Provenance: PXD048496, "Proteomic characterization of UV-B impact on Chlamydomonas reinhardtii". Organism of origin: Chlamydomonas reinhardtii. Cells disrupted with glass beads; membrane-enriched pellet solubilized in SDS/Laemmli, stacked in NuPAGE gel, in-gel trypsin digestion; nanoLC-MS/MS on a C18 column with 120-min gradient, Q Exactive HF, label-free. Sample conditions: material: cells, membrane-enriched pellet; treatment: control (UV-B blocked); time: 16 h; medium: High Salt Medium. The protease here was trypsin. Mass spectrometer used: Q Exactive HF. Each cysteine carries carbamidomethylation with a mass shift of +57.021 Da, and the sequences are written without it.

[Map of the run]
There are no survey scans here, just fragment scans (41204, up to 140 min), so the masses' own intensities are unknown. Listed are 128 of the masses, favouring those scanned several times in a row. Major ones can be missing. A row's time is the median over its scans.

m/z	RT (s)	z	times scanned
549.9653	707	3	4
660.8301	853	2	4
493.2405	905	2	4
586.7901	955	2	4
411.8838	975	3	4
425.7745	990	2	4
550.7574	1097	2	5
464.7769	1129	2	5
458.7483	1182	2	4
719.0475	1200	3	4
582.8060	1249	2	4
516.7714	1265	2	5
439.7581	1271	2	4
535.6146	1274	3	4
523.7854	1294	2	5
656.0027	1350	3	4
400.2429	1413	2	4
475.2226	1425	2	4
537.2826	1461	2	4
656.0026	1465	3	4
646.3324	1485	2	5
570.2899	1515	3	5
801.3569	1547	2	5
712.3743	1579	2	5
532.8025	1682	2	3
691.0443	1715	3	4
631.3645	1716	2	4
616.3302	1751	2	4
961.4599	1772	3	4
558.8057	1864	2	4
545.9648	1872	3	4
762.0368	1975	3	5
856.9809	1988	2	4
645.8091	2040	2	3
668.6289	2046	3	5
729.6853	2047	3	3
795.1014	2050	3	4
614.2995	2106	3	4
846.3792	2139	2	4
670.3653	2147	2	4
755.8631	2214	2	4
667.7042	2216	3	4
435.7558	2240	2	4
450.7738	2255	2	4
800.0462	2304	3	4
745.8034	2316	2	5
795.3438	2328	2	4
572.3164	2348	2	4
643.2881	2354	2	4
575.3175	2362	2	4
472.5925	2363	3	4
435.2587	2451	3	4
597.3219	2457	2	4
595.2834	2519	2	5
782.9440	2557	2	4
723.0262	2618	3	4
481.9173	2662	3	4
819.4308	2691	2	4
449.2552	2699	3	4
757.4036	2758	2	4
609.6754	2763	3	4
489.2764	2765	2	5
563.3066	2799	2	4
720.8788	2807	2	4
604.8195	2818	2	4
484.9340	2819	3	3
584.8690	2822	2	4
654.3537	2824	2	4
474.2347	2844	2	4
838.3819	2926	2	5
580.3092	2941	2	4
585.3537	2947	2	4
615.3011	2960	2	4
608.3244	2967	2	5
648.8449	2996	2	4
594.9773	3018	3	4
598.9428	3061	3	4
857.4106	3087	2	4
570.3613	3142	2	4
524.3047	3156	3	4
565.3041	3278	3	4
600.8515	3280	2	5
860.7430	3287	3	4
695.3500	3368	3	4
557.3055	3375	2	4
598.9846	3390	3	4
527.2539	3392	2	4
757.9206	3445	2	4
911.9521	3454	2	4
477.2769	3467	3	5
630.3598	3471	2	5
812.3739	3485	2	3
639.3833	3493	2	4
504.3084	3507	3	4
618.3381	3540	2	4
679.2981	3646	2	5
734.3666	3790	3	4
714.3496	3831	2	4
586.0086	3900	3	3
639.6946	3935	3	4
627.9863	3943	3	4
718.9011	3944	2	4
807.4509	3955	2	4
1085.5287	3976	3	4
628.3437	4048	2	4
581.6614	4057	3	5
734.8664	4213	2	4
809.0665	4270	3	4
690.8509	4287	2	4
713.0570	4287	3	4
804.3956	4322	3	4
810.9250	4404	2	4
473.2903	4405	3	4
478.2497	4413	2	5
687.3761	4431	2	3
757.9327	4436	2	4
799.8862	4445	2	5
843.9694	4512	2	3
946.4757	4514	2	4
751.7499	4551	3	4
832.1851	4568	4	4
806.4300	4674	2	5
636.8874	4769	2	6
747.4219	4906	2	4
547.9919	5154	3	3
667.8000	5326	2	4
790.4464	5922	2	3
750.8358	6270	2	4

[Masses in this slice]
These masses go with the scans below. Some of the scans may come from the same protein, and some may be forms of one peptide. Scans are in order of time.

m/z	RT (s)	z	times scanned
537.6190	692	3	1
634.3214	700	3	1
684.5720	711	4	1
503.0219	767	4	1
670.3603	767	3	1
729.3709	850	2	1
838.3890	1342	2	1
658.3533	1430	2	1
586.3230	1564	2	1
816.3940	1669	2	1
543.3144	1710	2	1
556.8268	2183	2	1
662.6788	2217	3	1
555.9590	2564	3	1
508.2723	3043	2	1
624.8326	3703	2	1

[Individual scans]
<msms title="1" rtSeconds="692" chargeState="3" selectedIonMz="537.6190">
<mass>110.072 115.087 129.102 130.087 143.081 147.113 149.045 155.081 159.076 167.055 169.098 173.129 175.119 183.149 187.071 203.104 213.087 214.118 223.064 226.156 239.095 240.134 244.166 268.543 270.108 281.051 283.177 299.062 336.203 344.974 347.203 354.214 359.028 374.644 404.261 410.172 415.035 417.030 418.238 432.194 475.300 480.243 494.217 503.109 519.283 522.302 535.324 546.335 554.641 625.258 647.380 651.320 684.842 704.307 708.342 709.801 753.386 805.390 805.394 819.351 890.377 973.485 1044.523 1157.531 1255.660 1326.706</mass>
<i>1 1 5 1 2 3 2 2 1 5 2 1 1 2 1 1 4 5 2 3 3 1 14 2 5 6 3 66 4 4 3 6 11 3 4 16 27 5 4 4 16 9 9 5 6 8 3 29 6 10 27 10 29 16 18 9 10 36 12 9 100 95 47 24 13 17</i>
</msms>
Sequence: AAAAPGKAPAPGGGAAGYR
Chance of being right: 0.99
Protein: Uncharacterized protein (CHLRE_16g696000v5, A0A2K3CS95)
Matched peaks: y(11)+ = 973.485; y(12)+ = 1044.523; y(8)+ = 708.342; b(17)-H2O+ = 1255.660; y(9)+ = 805.394; y(7)+ = 651.320; PGKAPA internal = 522.302; APGK internal = 354.214; b(3)+ = 214.118; PGK internal = 283.177; b(2)+ = 143.081; y(1)+ = 175.119; AAP internal = 240.134; a(2)+ = 115.087

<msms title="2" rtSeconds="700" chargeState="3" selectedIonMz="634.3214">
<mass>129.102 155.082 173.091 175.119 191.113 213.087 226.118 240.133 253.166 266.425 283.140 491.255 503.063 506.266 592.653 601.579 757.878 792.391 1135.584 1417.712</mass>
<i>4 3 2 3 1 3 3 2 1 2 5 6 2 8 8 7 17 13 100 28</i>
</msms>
Sequence: ETVGPPGQPGPGTHTAAQAK
Chance of being right: 0.60
Protein: Major facilitator superfamily (MFS) profile domain-containing protein (CHLRE_10g435650v5, A0A2K3DA60), if the peptide is right
Matched peaks: y(12)+ = 1135.584; y(15)+ = 1417.712; y(16)++ = 757.878; y(10)++ = 491.255; PGQ internal = 283.140; y(1)-H2O+ = 129.102; b(2)-H2O+ = 213.087; QP internal = 226.118; GP internal = 155.082; TA internal = 173.091

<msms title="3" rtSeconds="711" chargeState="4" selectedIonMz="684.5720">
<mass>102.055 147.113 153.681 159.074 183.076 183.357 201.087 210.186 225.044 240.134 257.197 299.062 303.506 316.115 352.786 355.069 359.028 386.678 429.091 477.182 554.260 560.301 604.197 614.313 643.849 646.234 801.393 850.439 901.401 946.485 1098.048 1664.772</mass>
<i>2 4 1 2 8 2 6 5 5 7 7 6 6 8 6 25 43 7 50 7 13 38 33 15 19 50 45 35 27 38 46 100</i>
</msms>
Sequence: [+42.0106]-SAEDEKAQAVADEKM[+15.9949]QEEKPNTTK
Chance of being right: 0.90
Protein: DEK-C domain-containing protein (CHLRE_12g513150v5, A8JH97)
Matched peaks: y(14)+ = 1664.772; y(5)+ = 560.301; y(8)+ = 946.485; b(8)+ = 901.401; AED internal = 316.115; b(2)-H2O+ = 183.076; b(2)+ = 201.087; y(1)+ = 147.113; a(1)+ = 102.055

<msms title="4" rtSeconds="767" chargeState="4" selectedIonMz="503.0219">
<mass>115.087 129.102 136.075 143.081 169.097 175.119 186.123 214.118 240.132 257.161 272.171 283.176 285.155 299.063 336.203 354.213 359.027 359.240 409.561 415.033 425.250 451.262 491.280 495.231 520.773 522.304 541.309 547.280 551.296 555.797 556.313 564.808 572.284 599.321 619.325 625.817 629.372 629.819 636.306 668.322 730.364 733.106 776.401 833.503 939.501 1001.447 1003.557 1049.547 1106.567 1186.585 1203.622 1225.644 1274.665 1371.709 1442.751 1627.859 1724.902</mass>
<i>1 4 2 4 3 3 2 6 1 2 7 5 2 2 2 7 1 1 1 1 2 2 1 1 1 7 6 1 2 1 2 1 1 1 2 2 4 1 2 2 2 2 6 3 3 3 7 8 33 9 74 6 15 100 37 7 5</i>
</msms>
Against scan 1, the neutral mass is about 398.22 Da heavier. Recurring here: that scan's b(2)+, b(3)+ and y(1)+. Moved by the same mass: scan 1's y(7)+ to 1049.547 (y(10)+ here), y(8)+ to 1106.567 (y(11)+ here), y(9)+ to 1203.622 (y(12)+ here), y(11)+ to 1371.709 (y(14)+ here), y(12)+ to 1442.751 (y(15)+ here).
Sequence: AAAAPGKAPAPGGGAAGYRLER
Chance of being right: 0.99
Protein: Uncharacterized protein (CHLRE_16g696000v5, A0A2K3CS95)
Matched peaks: y(14)+ = 1371.709; y(12)+ = 1203.622; y(15)+ = 1442.751; y(11)+ = 1106.567; y(13)+ = 1274.665; y(12)-NH3+ = 1186.585; y(10)+ = 1049.547; APGK internal = 354.213; y(17)+ = 1627.859; PGKAPA internal = 522.304; b(3)+ = 214.118; y(6)-NH3+ = 776.401; y(18)+ = 1724.902; PGK internal = 283.176; b(2)+ = 143.081; y(1)+ = 175.119; AP internal = 169.097; immonium Y = 136.075; b(4)+ = 285.155; PGKAP internal = 451.262; a(4)+ = 257.161; a(3)+ = 186.123; AAP internal = 240.132; a(2)+ = 115.087; y(19)+++ = 599.321

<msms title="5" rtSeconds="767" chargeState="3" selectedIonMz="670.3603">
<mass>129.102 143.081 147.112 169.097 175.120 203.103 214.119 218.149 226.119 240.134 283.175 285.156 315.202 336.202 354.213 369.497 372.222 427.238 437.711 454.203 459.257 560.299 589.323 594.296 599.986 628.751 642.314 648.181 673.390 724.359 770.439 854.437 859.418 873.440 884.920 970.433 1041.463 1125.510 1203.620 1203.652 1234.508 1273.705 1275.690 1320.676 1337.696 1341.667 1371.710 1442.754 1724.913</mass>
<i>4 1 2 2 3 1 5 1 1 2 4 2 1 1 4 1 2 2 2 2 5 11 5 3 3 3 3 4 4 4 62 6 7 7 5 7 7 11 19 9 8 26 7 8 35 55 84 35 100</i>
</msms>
Same neutral mass as scan 4, at another charge and at about the same time. The peaks in common include scan 4's b(2)+, b(3)+, b(4)+, y(1)+, y(12)+, y(14)+, y(15)+ and y(18)+.
Sequence: AAAAPGKAPAPGGGAAGYRLER
Chance of being right: 0.90
Protein: Uncharacterized protein (CHLRE_16g696000v5, A0A2K3CS95)
Matched peaks: y(18)+ = 1724.913; y(14)+ = 1371.710; y(15)+ = 1442.754; y(12)+ = 1203.620; b(3)+ = 214.119; y(8)-H2O++ = 459.257; APGK internal = 354.213; PGK internal = 283.175; y(1)+ = 175.120; AP internal = 169.097; b(4)+ = 285.156; AAP internal = 240.134; b(2)+ = 143.081; APG internal = 226.119

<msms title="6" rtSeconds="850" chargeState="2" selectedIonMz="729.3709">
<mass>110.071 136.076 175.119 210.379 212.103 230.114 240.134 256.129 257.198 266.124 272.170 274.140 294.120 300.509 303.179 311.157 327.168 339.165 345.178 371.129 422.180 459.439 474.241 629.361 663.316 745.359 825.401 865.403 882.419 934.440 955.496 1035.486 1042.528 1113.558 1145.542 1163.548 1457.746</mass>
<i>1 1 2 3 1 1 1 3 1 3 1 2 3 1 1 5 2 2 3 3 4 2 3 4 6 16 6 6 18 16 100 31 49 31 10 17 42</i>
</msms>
Sequence: SSVAASPLGGEQAAGR
Chance of being right: 0.90
Protein: Uncharacterized protein (CHLRE_05g242858v5, A0A2K3DSE3)
Matched peaks: y(10)+ = 955.496; y(11)+ = 1042.528; y(12)+ = 1113.558; y(8)+ = 745.359; b(4)+ = 345.178; b(3)-H2O+ = 256.129; y(1)+ = 175.119; b(3)+ = 274.140; b(4)-H2O+ = 327.168; y(3)+ = 303.179; AAS-H2O internal = 212.103; AAS internal = 230.114

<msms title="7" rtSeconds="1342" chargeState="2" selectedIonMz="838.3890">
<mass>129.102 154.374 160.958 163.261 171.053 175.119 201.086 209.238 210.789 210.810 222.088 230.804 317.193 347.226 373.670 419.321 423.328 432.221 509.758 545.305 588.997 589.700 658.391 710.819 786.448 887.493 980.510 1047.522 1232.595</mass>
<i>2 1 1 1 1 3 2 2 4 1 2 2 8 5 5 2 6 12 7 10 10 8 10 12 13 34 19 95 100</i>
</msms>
Sequence: AEDGAGQCTQLLDAAR
Chance of being right: 0.99
Protein: FACT complex subunit (CHLRE_12g540076v5, A0A2K3D701)
Matched peaks: y(11)+ = 1232.595; y(9)+ = 1047.522; y(8)+ = 887.493; y(7)+ = 786.448; y(4)+ = 432.221; y(6)+ = 658.391; y(5)+ = 545.305; y(3)+ = 317.193; y(1)+ = 175.119; b(2)+ = 201.086

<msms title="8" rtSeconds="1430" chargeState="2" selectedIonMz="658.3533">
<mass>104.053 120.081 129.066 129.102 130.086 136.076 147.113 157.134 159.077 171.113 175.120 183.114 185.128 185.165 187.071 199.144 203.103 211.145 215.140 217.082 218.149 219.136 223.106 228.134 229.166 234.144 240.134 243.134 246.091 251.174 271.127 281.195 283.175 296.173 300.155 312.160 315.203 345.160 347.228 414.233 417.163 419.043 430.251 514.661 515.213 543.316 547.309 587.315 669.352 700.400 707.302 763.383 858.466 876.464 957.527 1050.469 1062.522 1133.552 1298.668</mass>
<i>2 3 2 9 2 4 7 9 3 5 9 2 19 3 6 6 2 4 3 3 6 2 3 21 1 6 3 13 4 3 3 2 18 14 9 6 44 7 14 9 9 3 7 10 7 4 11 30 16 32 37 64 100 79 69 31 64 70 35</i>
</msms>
Sequence: LGGMVSALGSQPAK
Chance of being right: 0.99
Protein: Uncharacterized protein (CHLRE_16g696000v5, A0A2K3CS95)
Matched peaks: y(9)+ = 858.466; y(10)+ = 957.527; y(3)+ = 315.203; y(7)+ = 700.400; y(6)+ = 587.315; b(3)+ = 228.134; y(1)-H2O+ = 129.102; GGMV internal = 345.160; y(1)+ = 147.113; y(2)+ = 218.149; b(2)+ = 171.113; GGM internal = 246.091; y(1)-NH3+ = 130.086; immonium M = 104.053

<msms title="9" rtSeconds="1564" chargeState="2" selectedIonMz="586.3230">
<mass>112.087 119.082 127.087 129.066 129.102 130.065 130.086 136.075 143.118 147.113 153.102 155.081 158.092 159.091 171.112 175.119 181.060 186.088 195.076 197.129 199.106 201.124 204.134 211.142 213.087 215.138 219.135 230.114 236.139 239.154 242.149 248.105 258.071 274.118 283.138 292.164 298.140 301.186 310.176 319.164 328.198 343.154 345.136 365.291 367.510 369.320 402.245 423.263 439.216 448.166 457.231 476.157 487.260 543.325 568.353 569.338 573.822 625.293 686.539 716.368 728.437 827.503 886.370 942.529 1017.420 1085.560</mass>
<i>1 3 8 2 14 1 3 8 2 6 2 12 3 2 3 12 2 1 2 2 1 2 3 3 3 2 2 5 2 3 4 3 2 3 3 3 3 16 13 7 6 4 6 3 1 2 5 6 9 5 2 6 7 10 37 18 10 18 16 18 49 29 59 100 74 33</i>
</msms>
Sequence: TQDVNVINLR
Chance of being right: 0.90
Protein: Glycoside hydrolase family 42 N-terminal domain-containing protein (CHLRE_02g117250v5, A0A2K3E3E1)
Matched peaks: y(8)+ = 942.529; y(6)+ = 728.437; y(7)+ = 827.503; y(1)+ = 175.119; b(3)+ = 345.136; y(3)+ = 402.245; b(2)+ = 230.114; y(1)-NH3+ = 158.092; b(2)-NH3+ = 213.087; immonium R-NH3 = 112.087

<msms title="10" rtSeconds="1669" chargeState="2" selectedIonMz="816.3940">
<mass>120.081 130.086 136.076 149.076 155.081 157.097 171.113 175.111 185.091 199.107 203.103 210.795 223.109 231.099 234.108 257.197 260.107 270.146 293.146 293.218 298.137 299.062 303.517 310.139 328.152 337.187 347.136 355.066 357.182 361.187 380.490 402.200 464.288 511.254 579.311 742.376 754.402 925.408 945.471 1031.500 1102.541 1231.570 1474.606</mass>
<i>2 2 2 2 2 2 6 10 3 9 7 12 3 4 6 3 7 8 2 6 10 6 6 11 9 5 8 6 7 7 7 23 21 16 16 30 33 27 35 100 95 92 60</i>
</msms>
Sequence: TTPTEASTTYDFAVK
Chance of being right: 0.99
Protein: a variant or close relative of Pherophorin domain-containing protein (CHLRE_06g272250v5, A0A2K3DNE7)
Matched peaks: y(9)+ = 1031.500; y(10)+ = 1102.541; y(11)+ = 1231.570; y(6)+ = 742.376; y(4)+ = 464.288; y(5)+ = 579.311; PTE-H2O internal = 310.139; a(2)+ = 175.111; PTE internal = 328.152; TP internal = 199.107; b(2)+ = 203.103; AV internal = 171.113; TE internal = 231.099; b(2)-H2O+ = 185.091; y(1)-NH3+ = 130.086; immonium F = 120.081; immonium Y = 136.076

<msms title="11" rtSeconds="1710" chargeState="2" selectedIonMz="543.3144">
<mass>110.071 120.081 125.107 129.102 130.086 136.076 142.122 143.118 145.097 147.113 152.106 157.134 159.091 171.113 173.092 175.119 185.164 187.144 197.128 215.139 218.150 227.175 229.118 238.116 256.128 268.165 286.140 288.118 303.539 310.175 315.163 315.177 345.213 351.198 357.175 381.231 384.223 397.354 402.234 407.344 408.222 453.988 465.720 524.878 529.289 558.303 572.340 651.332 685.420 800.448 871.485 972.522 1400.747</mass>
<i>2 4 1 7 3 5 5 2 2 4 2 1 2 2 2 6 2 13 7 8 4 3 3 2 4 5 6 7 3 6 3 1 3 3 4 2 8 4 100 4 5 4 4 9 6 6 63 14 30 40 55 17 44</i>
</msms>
Sequence: LTADIGLPSAK
Chance of being right: 0.99
Protein: Uncharacterized protein (CHLRE_16g696000v5, A0A2K3CS95)
Matched peaks: y(4)+ = 402.234; y(6)+ = 572.340; y(9)+ = 871.485; y(8)+ = 800.448; y(7)+ = 685.420; y(10)+ = 972.522; a(2)+ = 187.144; y(4)-H2O+ = 384.223; b(2)+ = 215.139; y(1)-H2O+ = 129.102; b(2)-H2O+ = 197.128; TAD internal = 288.118; DIG internal = 286.140; b(3)-H2O+ = 268.165; PSA internal = 256.128; y(1)+ = 147.113; y(2)+ = 218.150; ADIG internal = 357.175; DI internal = 229.118; y(1)-NH3+ = 130.086; TA internal = 173.092; TA-CO internal = 145.097; PSA-H2O internal = 238.116; IG-CO internal = 143.118; IG internal = 171.113

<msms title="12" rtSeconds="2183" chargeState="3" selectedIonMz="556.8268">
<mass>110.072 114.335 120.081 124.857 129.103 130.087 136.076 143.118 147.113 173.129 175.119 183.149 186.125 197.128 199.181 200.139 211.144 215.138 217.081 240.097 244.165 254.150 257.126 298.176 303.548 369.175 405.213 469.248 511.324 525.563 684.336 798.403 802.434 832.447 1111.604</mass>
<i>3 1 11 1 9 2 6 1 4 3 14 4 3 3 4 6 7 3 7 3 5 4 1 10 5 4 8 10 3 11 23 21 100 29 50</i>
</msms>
Sequence: no reliable match

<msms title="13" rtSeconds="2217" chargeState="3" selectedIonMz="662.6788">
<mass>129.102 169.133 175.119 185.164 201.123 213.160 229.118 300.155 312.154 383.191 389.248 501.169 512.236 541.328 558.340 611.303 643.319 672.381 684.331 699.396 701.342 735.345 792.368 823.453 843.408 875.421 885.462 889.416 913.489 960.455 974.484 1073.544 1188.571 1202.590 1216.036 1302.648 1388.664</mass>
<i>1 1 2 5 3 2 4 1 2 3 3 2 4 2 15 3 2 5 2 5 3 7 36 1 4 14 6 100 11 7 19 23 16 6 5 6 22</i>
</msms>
Sequence: LVADTGKLDLAPGACDTLR
Chance of being right: 0.90
Protein: Uncharacterized protein (CHLRE_16g696000v5, A0A2K3CS95)
Matched peaks: y(8)+ = 889.416; y(7)+ = 792.368; y(10)+ = 1073.544; y(11)+ = 1188.571; b(9)+ = 913.489; y(6)+ = 735.345; y(9)+ = 960.455; a(2)+ = 185.164; LD internal = 229.118; y(16)-NH3++ = 843.408; y(3)+ = 389.248; LD-CO internal = 201.123; b(2)+ = 213.160; y(1)+ = 175.119; DLA internal = 300.155

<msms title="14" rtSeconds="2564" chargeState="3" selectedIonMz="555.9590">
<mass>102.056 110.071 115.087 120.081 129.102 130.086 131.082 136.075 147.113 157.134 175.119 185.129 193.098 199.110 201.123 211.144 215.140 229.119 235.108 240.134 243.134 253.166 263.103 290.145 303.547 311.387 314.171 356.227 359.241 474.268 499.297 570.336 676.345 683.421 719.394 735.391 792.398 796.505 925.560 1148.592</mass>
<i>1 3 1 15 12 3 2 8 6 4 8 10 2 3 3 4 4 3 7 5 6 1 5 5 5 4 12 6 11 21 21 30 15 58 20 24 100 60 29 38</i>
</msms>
Sequence: AAFEKEVVGGGFDALR
Chance of being right: 0.90
Protein: G domain-containing protein (CHLRE_14g616600v5, A0A2K3CXP1)
Matched peaks: y(8)+ = 792.398; y(4)+ = 474.268; immonium F = 120.081; y(3)+ = 359.241; y(1)+ = 175.119; b(3)+ = 290.145; a(2)+ = 115.087; immonium E = 102.056

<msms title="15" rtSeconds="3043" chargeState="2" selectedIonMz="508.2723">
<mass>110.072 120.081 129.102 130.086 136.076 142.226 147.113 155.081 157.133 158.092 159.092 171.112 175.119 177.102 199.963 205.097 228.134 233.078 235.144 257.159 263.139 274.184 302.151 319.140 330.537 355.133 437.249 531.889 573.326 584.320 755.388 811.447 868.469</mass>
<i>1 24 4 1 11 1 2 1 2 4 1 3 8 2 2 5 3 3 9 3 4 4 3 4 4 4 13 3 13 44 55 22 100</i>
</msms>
Sequence: FGNLFYVR
Chance of being right: 0.99
Protein: Uncharacterized protein (CHLRE_03g154600v5, A0A2K3DVX2)
Matched peaks: y(7)+ = 868.469; y(4)+ = 584.320; immonium F = 120.081; y(6)+ = 811.447; y(3)+ = 437.249; immonium Y = 136.076; YV-CO internal = 235.144; y(1)+ = 175.119; b(2)+ = 205.097; y(2)+ = 274.184; y(1)-NH3+ = 158.092; b(3)+ = 319.140; YV internal = 263.139; y(2)-NH3+ = 257.159; NL internal = 228.134; a(2)+ = 177.102

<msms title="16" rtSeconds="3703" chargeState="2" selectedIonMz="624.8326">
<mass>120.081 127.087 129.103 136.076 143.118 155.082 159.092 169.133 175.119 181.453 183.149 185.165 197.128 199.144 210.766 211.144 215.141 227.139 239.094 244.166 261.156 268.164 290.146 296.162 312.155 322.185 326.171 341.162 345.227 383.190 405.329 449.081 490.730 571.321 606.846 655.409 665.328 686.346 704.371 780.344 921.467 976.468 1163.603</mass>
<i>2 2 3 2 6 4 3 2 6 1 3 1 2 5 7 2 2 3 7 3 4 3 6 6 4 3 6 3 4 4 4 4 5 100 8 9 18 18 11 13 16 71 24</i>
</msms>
Sequence: [-17.0265]-QLAGPLDPELGR
Chance of being right: 0.90
Protein: Nucleoside diphosphate kinase (CHLRE_12g558700v5, A8JGW5)
Matched peaks: y(5)+ = 571.321; y(6)+ = 686.346; y(1)+ = 175.119; PLD internal = 326.171; b(3)+ = 296.162; y(3)+ = 345.227; a(3)+ = 268.164; a(2)+ = 197.128

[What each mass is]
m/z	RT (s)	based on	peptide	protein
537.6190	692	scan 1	AAAAPGKAPAPGGGAAGYR	Uncharacterized protein (A0A2K3CS95)
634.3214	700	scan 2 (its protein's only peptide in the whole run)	ETVGPPGQPGPGTHTAAQAK (uncertain)	Major facilitator superfamily (MFS) profile domain-containing protein (A0A2K3DA60), if the peptide is right (rests on one peptide)
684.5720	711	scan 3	[+42.0106]-SAEDEKAQAVADEKM[+15.9949]QEEKPNTTK	DEK-C domain-containing protein (A8JH97)
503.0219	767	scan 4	AAAAPGKAPAPGGGAAGYRLER	Uncharacterized protein (A0A2K3CS95)
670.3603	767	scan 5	AAAAPGKAPAPGGGAAGYRLER	Uncharacterized protein (A0A2K3CS95)
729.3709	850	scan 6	SSVAASPLGGEQAAGR	Uncharacterized protein (A0A2K3DSE3)
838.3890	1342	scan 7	AEDGAGQCTQLLDAAR	FACT complex subunit (A0A2K3D701)
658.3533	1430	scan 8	LGGMVSALGSQPAK	Uncharacterized protein (A0A2K3CS95)
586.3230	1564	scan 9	TQDVNVINLR	Glycoside hydrolase family 42 N-terminal domain-containing protein (A0A2K3E3E1)
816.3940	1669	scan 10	TTPTEASTTYDFAVK	a variant or close relative of Pherophorin domain-containing protein (A0A2K3DNE7)
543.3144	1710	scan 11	LTADIGLPSAK	Uncharacterized protein (A0A2K3CS95)
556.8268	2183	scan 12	unlabelled	-
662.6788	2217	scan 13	LVADTGKLDLAPGACDTLR	Uncharacterized protein (A0A2K3CS95)
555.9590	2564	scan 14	AAFEKEVVGGGFDALR	G domain-containing protein (A0A2K3CXP1)
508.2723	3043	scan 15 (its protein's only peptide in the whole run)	FGNLFYVR	Uncharacterized protein (A0A2K3DVX2) (rests on one peptide)
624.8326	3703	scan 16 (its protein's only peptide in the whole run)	[-17.0265]-QLAGPLDPELGR	Nucleoside diphosphate kinase (A8JGW5) (rests on one peptide)

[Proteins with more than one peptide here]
- Scans 1, 4, 5, 8, 11 and 13: 5 peptides of Uncharacterized protein (CHLRE_16g696000v5, A0A2K3CS95). These scans cover residues 698-716, 936-949, 1087-1097 and 1330-1351 of its 1493 residues.